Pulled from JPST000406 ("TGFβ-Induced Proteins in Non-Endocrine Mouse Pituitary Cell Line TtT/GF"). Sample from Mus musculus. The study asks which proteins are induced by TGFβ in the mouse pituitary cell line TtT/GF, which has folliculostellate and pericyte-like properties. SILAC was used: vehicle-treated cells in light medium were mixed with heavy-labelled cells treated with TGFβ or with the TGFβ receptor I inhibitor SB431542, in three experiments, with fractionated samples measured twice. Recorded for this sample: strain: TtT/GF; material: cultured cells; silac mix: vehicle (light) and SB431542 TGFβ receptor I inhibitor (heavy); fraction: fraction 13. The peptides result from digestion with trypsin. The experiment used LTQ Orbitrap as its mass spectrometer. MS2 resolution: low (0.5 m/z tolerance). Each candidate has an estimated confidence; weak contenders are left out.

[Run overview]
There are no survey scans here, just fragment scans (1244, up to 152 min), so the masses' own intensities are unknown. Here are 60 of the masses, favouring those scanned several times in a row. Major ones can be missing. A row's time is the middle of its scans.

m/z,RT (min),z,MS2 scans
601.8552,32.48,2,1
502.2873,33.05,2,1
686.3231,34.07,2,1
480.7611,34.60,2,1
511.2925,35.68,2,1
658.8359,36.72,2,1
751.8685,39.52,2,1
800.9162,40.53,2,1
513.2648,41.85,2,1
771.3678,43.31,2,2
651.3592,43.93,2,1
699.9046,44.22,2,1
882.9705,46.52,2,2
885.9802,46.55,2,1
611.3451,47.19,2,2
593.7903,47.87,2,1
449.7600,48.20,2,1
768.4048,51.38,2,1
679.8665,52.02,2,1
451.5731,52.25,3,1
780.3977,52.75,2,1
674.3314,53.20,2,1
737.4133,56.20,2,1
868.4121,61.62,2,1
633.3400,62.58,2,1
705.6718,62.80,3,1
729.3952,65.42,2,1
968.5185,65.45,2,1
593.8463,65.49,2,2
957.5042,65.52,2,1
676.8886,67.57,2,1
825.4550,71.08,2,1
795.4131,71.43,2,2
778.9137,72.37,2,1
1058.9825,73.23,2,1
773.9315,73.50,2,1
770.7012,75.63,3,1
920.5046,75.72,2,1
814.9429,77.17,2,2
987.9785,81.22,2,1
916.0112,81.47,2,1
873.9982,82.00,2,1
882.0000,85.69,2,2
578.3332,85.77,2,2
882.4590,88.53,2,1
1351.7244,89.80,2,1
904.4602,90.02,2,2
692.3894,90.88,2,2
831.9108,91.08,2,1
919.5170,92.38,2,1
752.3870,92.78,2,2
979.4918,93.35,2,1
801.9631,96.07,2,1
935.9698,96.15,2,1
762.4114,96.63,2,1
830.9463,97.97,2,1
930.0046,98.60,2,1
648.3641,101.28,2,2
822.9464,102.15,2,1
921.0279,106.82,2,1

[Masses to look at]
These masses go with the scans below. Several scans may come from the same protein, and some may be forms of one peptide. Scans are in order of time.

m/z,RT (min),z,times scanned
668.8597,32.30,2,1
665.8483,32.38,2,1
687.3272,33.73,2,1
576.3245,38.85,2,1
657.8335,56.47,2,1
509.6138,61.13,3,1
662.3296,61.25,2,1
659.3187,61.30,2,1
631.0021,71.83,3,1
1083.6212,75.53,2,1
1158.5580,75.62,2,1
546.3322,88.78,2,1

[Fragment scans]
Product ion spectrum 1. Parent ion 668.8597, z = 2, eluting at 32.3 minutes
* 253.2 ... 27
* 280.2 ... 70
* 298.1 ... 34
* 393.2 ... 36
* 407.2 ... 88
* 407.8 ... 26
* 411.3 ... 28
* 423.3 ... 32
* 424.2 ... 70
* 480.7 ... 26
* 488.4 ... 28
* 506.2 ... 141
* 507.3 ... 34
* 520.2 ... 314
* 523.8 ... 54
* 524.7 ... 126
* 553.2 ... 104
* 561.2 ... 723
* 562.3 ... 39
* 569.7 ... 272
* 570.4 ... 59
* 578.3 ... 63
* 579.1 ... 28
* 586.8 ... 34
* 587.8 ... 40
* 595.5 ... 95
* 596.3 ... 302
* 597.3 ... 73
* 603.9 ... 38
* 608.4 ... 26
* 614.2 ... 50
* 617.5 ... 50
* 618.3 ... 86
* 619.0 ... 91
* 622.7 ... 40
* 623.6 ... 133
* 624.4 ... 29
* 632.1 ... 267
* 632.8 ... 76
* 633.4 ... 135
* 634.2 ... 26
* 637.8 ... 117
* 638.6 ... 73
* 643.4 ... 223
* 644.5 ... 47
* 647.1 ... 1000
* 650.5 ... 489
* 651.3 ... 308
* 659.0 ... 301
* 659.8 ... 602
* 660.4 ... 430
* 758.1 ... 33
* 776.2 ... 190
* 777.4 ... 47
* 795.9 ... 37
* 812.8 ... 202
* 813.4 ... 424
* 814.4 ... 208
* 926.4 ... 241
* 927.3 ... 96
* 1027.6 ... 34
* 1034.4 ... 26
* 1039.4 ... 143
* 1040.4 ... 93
Putative peptide: TPVLLHDHNER(+6.02), probability 99%
Assigned peaks: b3-H2O at 280.2; b3 at 298.1; b4-H2O at 393.2; y3-NH3 or y6^2 at 407.2; b4 at 411.3; y3 at 424.2; b5-H2O at 506.2; b5-H2O 13C at 507.3; y8^2 at 520.2; y4 at 561.2; y4 13C at 562.3; y9^2 or b10-H2O^2 at 569.7; y10^2 at 618.3; b6-H2O at 643.4; b6-H2O 13C at 644.5; precursor-H2O^2 at 659.8; b7 at 776.2; b7 13C at 777.4; y6 at 813.4; y6 13C at 814.4; y7 at 926.4; y7 13C at 927.3; b9 at 1027.6; y8 at 1039.4; y8 13C at 1040.4

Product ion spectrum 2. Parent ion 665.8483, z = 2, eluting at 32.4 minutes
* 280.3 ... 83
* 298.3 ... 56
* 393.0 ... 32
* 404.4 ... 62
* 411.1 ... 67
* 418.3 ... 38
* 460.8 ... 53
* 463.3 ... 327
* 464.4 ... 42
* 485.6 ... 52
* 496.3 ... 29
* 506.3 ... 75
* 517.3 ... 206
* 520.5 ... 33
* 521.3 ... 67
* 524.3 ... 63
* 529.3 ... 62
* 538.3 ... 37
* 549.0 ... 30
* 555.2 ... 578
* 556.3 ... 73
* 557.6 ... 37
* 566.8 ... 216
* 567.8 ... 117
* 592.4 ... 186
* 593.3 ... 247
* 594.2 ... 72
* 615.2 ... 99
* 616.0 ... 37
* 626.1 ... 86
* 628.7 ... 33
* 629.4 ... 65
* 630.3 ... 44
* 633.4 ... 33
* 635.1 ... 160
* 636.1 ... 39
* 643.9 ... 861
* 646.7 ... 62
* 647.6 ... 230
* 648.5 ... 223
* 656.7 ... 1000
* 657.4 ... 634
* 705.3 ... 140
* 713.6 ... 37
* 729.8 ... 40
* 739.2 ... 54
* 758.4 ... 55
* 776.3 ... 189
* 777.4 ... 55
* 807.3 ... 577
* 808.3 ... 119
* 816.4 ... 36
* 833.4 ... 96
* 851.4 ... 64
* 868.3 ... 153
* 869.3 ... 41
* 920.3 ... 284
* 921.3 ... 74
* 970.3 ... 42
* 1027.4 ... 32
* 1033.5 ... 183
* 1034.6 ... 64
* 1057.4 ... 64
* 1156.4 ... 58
Against scan 1, the neutral mass is about 6.02 Da lighter. Recurring here: scan 1's b4, b7 and b9. Shifted by that mass: that scan's y3 to 418.3, y4 to 555.2, y6 to 807.3, y7 to 920.3, y8 to 1033.5.
Putative peptide: TPVLLHDHNER, probability 99%
Assigned peaks: b4 at 411.1; y3 at 418.3; y7^2 at 460.8; b5-H2O at 506.3; y8^2 at 517.3; b5 at 524.3; y4 at 555.2; y4 13C at 556.3; y9^2 at 566.8; y10^2 at 615.2; a6 at 633.4; precursor-H2O^2 at 656.7; b7-H2O at 758.4; b7 at 776.3; b7 13C at 777.4; y6 at 807.3; y6 13C at 808.3; y7 at 920.3; y7 13C at 921.3; b9 at 1027.4; y8 at 1033.5; y8 13C at 1034.6; b10 at 1156.4

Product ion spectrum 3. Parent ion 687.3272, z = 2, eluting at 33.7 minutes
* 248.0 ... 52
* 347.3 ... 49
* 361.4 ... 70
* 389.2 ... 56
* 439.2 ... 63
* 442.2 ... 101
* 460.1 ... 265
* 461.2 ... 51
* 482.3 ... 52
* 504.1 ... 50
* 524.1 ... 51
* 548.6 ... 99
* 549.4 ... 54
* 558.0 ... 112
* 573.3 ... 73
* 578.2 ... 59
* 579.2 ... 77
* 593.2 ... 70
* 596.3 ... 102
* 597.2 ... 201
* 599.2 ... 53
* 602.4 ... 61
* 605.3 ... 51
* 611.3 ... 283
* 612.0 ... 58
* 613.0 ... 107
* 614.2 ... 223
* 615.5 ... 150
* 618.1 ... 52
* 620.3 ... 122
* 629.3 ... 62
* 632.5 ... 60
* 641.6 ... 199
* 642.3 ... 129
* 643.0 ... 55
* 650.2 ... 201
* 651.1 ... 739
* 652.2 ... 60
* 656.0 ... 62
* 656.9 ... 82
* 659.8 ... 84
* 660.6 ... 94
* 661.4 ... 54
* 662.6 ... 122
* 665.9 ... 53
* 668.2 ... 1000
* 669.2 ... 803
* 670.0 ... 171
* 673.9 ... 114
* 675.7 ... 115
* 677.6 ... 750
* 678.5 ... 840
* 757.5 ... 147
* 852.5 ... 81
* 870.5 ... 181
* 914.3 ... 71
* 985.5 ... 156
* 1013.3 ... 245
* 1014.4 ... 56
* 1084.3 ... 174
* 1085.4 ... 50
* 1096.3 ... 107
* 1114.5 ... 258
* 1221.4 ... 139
Putative peptide: MQEDLC(+57.02)HVAHK(+6.02), probability 99%
Assigned peaks: b3 at 389.2; y4-H2O at 442.2; y4 at 460.1; y4 13C at 461.2; b4 at 504.1; y9^2 at 558.0; y5 at 597.2; b5-H2O at 599.2; b10^2 at 611.3; precursor-H2O^2 at 678.5; y6 at 757.5; y7 at 870.5; b7 at 914.3; y8 at 985.5; b8 at 1013.3; b8 13C at 1014.4; b9 at 1084.3; b9 13C at 1085.4; y9 at 1114.5; b10 at 1221.4

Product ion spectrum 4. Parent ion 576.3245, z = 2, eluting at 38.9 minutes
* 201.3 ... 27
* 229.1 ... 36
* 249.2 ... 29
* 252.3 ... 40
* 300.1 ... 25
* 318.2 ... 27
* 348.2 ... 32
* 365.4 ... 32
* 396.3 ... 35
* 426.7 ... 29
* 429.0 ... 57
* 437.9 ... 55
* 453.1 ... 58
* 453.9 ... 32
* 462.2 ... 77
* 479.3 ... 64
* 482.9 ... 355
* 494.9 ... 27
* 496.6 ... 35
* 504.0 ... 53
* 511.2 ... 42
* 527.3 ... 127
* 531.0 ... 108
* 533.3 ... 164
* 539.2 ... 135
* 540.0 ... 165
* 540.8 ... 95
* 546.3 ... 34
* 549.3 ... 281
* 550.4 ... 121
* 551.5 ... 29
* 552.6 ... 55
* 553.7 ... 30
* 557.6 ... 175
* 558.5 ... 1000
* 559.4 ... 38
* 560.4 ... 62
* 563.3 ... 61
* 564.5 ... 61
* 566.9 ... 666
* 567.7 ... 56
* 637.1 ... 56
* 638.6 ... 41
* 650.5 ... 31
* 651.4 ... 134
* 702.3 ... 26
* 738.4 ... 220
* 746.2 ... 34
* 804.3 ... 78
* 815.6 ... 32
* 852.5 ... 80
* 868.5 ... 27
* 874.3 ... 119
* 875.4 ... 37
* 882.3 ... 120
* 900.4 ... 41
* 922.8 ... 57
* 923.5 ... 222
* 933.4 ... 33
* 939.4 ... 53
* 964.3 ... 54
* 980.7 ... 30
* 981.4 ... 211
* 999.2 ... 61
Putative peptide: EVANSTANLVK(+6.02), probability 99%
Assigned peaks: b2 at 229.1; y2 at 252.3; b3 at 300.1; y3-NH3 at 348.2; y3 at 365.4; y8^2 at 426.7; y4 at 479.3; y5-NH3 at 533.3; y5 at 550.4; y5 13C at 551.5; precursor-H2O^2 at 566.9; y6 at 651.4; y7 at 738.4; y8 at 852.5; b9-H2O at 882.3; b9 at 900.4; y9 at 923.5

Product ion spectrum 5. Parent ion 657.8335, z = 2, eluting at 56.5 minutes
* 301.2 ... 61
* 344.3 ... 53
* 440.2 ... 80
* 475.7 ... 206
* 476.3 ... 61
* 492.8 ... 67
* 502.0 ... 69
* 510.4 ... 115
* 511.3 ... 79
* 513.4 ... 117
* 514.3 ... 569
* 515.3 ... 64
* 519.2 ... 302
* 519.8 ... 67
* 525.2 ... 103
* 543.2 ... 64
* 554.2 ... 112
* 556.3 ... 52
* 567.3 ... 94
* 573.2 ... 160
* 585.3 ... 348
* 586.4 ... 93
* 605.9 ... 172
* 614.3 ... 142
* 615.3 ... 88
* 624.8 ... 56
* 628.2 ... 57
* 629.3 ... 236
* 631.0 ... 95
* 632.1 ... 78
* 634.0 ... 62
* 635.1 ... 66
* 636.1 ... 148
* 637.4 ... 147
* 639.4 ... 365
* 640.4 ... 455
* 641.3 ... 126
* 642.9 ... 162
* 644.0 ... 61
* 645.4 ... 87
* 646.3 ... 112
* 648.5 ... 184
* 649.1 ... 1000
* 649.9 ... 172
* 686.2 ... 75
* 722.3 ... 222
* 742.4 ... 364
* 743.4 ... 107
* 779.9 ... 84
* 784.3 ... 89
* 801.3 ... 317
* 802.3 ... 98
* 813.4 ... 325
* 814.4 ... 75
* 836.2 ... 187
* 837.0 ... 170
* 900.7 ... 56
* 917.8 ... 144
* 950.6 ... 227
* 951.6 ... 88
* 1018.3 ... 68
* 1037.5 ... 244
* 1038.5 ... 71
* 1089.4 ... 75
Putative peptide: NYSHALDGLYR(+6.02), probability 99%
Assigned peaks: y3-NH3 at 440.2; y8^2 at 475.7; y4 at 514.3; y4 13C at 515.3; y9^2 at 519.2; b5 at 573.2; y5 at 629.3; precursor-H2O^2 at 649.1; b6 at 686.2; y6 at 742.4; y6 13C at 743.4; b7-NH3 at 784.3; b7 at 801.3; b7 13C at 802.3; y7 at 813.4; y7 13C at 814.4; y8 at 950.6; y8 13C at 951.6; y9 at 1037.5; y9 13C at 1038.5

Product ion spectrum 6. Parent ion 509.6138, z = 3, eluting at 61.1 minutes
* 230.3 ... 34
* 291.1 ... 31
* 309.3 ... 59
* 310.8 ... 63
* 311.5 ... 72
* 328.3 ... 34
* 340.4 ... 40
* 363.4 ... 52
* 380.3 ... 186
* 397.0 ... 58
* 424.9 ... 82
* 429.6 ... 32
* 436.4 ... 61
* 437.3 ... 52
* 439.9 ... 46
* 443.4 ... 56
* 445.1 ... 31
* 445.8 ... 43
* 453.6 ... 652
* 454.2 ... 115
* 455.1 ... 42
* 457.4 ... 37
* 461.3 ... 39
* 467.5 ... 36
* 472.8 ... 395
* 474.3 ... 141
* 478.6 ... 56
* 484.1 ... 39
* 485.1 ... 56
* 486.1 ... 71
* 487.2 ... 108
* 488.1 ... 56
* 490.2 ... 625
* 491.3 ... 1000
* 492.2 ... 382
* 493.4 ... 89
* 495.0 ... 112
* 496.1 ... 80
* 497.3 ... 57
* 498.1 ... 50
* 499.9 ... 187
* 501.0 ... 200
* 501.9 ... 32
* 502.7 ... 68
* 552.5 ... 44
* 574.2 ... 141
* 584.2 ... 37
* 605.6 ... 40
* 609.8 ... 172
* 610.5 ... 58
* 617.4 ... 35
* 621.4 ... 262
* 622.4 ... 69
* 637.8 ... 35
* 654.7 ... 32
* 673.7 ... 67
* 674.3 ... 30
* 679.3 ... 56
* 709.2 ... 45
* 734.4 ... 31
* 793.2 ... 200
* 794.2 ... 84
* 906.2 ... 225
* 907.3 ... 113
Putative peptide: HEMLPANLIQAQR(+6.02), probability 98%
Assigned peaks: y2 at 309.3; y3 at 380.3; y7^2 at 424.9; b8^2 at 453.6; y4-H2O at 490.2; b10^2 at 574.2; b11^2 at 609.8; y5 at 621.4; y5 13C at 622.4; b6 at 679.3; y6 at 734.4; b7 at 793.2; b7 13C at 794.2; b8 at 906.2; b8 13C at 907.3

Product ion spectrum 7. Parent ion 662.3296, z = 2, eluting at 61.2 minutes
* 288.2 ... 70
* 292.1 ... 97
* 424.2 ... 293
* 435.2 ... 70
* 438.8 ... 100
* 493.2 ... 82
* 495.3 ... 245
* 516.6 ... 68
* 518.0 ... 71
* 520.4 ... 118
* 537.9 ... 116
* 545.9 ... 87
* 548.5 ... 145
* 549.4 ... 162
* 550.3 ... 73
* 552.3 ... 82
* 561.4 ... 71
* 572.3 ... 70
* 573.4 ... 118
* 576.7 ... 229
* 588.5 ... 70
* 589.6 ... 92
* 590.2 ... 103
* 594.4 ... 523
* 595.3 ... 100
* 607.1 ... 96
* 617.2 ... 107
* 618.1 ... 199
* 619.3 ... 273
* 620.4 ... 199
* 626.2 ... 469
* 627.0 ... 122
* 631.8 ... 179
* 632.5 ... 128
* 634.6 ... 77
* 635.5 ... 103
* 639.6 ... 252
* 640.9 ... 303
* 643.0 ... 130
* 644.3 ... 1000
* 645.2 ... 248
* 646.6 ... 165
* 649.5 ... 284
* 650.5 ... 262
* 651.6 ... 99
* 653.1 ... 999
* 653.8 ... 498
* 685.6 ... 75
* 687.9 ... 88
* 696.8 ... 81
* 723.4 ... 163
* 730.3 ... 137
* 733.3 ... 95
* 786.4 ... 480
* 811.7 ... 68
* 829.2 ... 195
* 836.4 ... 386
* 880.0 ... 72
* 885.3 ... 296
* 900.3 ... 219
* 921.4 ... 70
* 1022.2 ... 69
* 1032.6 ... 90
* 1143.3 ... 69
Putative peptide: GYAFVQYANER(+6.02), probability 99%
Assigned peaks: b3 at 292.1; y3 at 424.2; y4 at 495.3; y8^2 at 516.6; y9^2 at 552.3; precursor-H2O^2 at 653.1; y6 at 786.4; b7 at 829.2; y7 at 885.3; b8 at 900.3; y8 at 1032.6; b10 at 1143.3

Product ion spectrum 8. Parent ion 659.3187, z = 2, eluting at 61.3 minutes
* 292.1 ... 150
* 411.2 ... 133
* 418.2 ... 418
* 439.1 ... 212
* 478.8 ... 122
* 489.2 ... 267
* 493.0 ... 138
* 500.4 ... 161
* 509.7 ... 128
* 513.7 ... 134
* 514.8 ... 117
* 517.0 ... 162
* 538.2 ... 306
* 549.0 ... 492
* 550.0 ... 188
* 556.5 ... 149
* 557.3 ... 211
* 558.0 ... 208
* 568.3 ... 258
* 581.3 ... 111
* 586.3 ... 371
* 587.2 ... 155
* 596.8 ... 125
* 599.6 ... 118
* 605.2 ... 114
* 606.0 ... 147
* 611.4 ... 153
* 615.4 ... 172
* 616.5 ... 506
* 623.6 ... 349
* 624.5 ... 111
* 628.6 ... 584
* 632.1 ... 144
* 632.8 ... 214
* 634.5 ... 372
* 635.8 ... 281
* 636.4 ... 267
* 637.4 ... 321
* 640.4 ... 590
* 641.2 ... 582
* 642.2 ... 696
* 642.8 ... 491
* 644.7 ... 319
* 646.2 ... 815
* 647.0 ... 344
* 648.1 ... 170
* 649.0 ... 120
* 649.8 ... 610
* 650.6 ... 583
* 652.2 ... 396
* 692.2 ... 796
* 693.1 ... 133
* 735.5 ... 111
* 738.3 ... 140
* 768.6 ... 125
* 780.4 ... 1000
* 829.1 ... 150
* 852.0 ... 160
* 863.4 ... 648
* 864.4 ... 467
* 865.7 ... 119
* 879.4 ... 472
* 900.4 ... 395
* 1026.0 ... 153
Relative to scan 7, the neutral mass is about 6.02 Da lighter. The peaks in common include scan 7's b3 and b8. Shifted by that mass: scan 7's y3 to 418.2, y4 to 489.2, y6 to 780.4, y7 to 879.4.
Putative peptide: GYAFVQYANER, probability 99%
Assigned peaks: b3 at 292.1; a4 at 411.2; y3 at 418.2; b4 at 439.1; y4 at 489.2; b5 at 538.2; y5 at 652.2; y6 at 780.4; y7 at 879.4; b8 at 900.4

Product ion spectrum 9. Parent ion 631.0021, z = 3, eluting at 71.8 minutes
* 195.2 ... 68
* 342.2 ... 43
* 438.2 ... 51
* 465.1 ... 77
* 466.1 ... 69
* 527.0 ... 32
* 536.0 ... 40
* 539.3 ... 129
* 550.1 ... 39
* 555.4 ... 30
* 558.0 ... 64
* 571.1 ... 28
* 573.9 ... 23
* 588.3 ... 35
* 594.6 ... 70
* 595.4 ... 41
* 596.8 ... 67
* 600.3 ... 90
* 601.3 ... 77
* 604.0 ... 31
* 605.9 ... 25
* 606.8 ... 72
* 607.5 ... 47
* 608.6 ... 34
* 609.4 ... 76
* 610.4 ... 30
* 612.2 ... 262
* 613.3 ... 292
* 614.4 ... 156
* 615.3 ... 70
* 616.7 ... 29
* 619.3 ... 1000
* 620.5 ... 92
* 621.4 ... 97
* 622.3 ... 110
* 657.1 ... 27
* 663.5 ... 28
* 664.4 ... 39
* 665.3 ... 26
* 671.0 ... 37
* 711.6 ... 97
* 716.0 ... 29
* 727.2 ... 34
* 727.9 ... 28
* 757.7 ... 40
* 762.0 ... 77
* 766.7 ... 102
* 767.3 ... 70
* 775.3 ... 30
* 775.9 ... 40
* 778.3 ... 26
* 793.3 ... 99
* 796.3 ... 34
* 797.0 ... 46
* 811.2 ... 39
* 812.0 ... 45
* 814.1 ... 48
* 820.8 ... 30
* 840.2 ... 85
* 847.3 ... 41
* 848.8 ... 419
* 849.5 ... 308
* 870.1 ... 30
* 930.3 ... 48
Putative peptide: GHFQNTEFHELISVVK(+6.02), probability 99%
Assigned peaks: b2 at 195.2; b3 at 342.2; y4 at 438.2; y9^2 at 539.3; y10^2 at 604.0; y15^3 at 612.2; y6 at 664.4; y12^2 at 711.6; y13-H2O^2 at 766.7; y7 at 793.3; b7-H2O at 796.3; y14-H2O^2 at 840.2; y14^2 at 848.8

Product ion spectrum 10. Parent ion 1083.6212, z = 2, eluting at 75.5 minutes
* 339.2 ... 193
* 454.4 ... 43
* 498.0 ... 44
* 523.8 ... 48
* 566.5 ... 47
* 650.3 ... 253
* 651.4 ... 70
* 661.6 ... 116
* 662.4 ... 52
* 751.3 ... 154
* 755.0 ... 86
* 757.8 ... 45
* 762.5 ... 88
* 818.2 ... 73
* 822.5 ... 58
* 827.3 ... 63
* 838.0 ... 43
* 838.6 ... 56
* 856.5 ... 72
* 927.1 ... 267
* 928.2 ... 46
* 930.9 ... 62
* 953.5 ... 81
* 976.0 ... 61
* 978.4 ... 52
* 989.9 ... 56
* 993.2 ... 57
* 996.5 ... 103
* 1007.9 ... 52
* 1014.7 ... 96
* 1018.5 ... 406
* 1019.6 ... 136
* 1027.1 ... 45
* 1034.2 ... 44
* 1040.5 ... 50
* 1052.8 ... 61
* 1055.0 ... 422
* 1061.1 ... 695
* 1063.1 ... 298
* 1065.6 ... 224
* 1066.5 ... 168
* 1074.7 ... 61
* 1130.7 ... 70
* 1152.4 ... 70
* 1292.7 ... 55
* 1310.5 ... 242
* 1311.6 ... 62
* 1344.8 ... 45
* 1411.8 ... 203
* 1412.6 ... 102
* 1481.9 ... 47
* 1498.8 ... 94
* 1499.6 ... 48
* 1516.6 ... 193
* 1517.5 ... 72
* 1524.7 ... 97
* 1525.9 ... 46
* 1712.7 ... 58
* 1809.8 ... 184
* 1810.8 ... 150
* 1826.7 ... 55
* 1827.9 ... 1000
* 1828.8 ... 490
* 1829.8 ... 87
Putative peptide: VVDSLQLTGTK(+6.02)PVATPVDWK(+6.02), probability 99%
Assigned peaks: y2 at 339.2; y3 at 454.4; y5 at 650.3; y5 13C at 651.4; y6 at 751.3; y7 at 822.5; b8 at 856.5; y17^2 at 927.1; b10-H2O at 996.5; b10 at 1014.7; y9 at 1018.5; y9 13C at 1019.6; y19^2 at 1034.2; precursor-H2O^2 at 1074.7; b11-H2O at 1130.7; y10 at 1152.4; y12-H2O at 1292.7; y12 at 1310.5; y12 13C at 1311.6; b13 at 1344.8; y13 at 1411.8; y13 13C at 1412.6; b15-H2O at 1498.8; b15 at 1516.6; b15 13C at 1517.5; y14 at 1524.7; y14 13C at 1525.9; b17 at 1712.7; b18-H2O at 1809.8; b18-H2O 13C at 1810.8; b18 at 1827.9; b18 13C at 1828.8

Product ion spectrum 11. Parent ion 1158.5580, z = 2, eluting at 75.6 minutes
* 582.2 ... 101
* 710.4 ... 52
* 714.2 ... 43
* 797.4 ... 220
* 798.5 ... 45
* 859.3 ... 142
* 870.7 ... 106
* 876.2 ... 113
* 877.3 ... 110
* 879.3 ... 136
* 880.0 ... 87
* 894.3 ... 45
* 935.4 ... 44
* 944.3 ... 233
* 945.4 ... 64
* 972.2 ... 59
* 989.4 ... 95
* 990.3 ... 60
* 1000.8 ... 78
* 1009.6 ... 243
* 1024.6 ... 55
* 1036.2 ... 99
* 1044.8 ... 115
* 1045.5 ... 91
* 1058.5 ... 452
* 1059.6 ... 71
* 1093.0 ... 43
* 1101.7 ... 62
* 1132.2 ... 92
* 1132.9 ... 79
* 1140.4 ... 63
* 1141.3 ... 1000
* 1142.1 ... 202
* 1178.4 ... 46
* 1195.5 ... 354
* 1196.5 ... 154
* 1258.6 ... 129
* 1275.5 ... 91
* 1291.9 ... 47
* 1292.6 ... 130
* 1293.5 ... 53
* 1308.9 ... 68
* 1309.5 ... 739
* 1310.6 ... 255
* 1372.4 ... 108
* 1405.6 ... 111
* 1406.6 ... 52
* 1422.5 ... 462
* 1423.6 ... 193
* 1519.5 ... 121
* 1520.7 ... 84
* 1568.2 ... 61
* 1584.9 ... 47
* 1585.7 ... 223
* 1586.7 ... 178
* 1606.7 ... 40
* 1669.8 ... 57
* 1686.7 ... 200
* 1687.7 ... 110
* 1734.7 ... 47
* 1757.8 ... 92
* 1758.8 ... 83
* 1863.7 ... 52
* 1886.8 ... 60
Putative peptide: NLAMEATYINHNFSQQC(+57.02)LR(+6.02), probability 99%
Assigned peaks: y4 at 582.2; y5 at 710.4; b7-NH3 at 714.2; y6 at 797.4; y6 13C at 798.5; b8-H2O at 876.2; y14^2 at 879.3; b8 at 894.3; y7 at 944.3; y7 13C at 945.4; b9-H2O at 989.4; y16^2 at 1009.6; y17^2 at 1044.8; y8 at 1058.5; y8 13C at 1059.6; y18^2 at 1101.7; y9-NH3 at 1178.4; y9 at 1195.5; y9 13C at 1196.5; b11 at 1258.6; y10-NH3 at 1292.6; y10-NH3 13C at 1293.5; y10 at 1309.5; y10 13C at 1310.6; b12 at 1372.4; y11-NH3 at 1405.6; y11-NH3 13C at 1406.6; y11 at 1422.5; y11 13C at 1423.6; b13 at 1519.5; y12 at 1585.7; y12 13C at 1586.7; b14 at 1606.7; y13-NH3 at 1669.8; y13 at 1686.7; y13 13C at 1687.7; b15 at 1734.7; y14 at 1757.8; y14 13C at 1758.8; y15 at 1886.8

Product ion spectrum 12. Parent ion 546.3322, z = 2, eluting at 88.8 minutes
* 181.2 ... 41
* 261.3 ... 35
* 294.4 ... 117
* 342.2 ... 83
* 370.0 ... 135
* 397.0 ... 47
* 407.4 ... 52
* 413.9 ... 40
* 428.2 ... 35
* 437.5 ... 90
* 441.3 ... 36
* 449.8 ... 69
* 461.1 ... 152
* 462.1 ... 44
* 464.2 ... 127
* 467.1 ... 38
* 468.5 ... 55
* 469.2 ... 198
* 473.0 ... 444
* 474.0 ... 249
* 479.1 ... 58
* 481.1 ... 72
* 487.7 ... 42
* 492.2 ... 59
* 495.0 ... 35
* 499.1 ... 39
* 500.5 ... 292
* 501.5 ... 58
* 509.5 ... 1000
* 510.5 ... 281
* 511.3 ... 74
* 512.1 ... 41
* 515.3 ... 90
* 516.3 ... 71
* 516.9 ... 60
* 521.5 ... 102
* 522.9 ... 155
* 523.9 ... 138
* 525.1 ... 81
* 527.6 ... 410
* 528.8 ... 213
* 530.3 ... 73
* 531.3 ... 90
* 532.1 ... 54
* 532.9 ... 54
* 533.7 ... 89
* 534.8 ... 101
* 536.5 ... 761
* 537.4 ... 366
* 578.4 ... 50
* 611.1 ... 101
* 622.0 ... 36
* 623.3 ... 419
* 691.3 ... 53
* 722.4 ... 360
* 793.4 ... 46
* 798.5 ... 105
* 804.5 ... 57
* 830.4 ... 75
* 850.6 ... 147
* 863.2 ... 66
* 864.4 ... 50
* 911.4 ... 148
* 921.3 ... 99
Putative peptide: GLAGAVSELLR(+6.02), probability 99%
Assigned peaks: y1 at 181.2; y2 at 294.4; a5 at 342.2; b5 at 370.0; y3 at 407.4; a6 at 441.3; y9^2 at 461.1; b6 at 469.2; y5 at 623.3; y6 at 722.4; y7 at 793.4; b9 at 798.5; y8 at 850.6; b10 at 911.4; y9 at 921.3

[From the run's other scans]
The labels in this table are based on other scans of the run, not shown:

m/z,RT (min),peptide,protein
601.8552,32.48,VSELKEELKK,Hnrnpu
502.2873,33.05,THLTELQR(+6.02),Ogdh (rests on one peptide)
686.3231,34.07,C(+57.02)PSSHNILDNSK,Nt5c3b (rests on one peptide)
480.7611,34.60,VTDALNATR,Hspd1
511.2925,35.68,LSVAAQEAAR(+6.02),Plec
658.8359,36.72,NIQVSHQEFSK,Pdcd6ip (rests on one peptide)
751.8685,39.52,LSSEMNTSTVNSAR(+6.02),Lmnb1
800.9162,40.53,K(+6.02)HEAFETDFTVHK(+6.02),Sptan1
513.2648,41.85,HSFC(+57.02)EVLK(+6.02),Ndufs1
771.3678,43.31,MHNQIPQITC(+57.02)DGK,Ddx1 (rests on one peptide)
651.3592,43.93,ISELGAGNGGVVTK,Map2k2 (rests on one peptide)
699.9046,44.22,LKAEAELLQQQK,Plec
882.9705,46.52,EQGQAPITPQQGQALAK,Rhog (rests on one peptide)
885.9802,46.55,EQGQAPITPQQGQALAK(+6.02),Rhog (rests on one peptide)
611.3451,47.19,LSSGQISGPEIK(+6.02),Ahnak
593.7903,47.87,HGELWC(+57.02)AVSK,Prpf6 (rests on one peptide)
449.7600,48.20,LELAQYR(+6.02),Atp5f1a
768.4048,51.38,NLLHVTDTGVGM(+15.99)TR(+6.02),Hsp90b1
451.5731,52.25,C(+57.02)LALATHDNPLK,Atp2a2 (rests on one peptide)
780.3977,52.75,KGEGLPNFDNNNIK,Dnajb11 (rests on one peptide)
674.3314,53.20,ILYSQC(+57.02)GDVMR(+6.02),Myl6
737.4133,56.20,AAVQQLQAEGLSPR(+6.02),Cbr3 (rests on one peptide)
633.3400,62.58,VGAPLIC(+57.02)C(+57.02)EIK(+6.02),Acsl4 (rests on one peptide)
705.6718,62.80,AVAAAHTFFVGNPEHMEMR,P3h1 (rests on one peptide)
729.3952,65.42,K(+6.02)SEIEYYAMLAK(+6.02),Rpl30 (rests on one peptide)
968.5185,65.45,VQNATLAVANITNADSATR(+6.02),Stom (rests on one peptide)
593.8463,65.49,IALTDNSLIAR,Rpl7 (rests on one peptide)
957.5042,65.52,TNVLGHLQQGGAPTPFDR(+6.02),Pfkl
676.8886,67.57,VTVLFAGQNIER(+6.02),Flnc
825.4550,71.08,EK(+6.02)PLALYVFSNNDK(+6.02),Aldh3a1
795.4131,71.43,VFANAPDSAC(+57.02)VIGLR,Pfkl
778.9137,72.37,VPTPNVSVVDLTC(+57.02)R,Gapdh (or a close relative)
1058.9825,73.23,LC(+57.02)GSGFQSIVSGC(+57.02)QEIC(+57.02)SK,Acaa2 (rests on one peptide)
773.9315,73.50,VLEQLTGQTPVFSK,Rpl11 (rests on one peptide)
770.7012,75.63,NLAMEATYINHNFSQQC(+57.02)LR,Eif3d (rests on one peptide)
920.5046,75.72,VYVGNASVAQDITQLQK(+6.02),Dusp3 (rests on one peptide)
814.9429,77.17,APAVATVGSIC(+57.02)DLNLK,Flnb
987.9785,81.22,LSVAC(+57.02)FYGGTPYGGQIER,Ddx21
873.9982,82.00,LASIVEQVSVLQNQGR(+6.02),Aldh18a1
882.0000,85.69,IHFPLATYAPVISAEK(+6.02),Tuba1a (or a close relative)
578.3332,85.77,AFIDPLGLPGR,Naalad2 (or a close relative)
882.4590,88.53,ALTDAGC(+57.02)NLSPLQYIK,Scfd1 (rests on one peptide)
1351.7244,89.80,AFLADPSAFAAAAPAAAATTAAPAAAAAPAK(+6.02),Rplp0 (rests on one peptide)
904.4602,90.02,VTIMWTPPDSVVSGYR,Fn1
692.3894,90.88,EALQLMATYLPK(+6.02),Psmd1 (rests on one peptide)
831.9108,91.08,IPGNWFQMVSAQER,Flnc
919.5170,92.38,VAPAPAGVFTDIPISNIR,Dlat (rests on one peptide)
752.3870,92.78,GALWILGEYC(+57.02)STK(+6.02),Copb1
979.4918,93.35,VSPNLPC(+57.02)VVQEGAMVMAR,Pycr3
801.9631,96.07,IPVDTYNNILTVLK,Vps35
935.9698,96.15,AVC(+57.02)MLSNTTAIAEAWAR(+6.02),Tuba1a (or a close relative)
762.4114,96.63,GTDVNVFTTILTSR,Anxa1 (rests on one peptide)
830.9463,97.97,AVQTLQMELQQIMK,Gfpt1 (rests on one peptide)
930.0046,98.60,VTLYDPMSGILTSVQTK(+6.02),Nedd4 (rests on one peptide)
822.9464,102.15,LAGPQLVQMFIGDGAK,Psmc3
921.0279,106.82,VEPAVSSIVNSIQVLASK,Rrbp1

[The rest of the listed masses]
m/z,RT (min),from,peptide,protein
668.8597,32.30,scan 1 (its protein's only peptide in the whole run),TPVLLHDHNER(+6.02),Acy1 (rests on one peptide)
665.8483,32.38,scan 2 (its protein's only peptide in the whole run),TPVLLHDHNER,Acy1 (rests on one peptide)
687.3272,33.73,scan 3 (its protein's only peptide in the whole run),MQEDLC(+57.02)HVAHK(+6.02),Osbpl3 (rests on one peptide)
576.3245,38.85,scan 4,EVANSTANLVK(+6.02),Tln1 (or a close relative)
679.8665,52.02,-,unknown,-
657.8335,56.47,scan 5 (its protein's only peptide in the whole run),NYSHALDGLYR(+6.02),Slc25a10 (rests on one peptide)
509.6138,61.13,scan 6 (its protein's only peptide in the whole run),HEMLPANLIQAQR(+6.02),Pgd (rests on one peptide)
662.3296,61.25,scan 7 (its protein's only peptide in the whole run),GYAFVQYANER(+6.02),Raly (rests on one peptide)
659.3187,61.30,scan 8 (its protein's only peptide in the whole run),GYAFVQYANER,Raly (rests on one peptide)
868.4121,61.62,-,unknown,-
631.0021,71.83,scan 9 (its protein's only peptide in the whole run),GHFQNTEFHELISVVK(+6.02),Rbbp9 (rests on one peptide)
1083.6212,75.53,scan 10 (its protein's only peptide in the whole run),VVDSLQLTGTK(+6.02)PVATPVDWK(+6.02),Prdx6 (rests on one peptide)
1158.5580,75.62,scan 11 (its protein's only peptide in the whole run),NLAMEATYINHNFSQQC(+57.02)LR(+6.02),Eif3d (rests on one peptide)
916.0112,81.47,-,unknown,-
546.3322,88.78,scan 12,GLAGAVSELLR(+6.02),Tln1
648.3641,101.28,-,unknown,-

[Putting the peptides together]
- Scans 4 and 12: 2 peptides of Talin-1 (Tln1, P26039). These scans cover residues 614-624 and 1531-1541 of its 2541 residues. 1 of the peptides could also come from a close relative.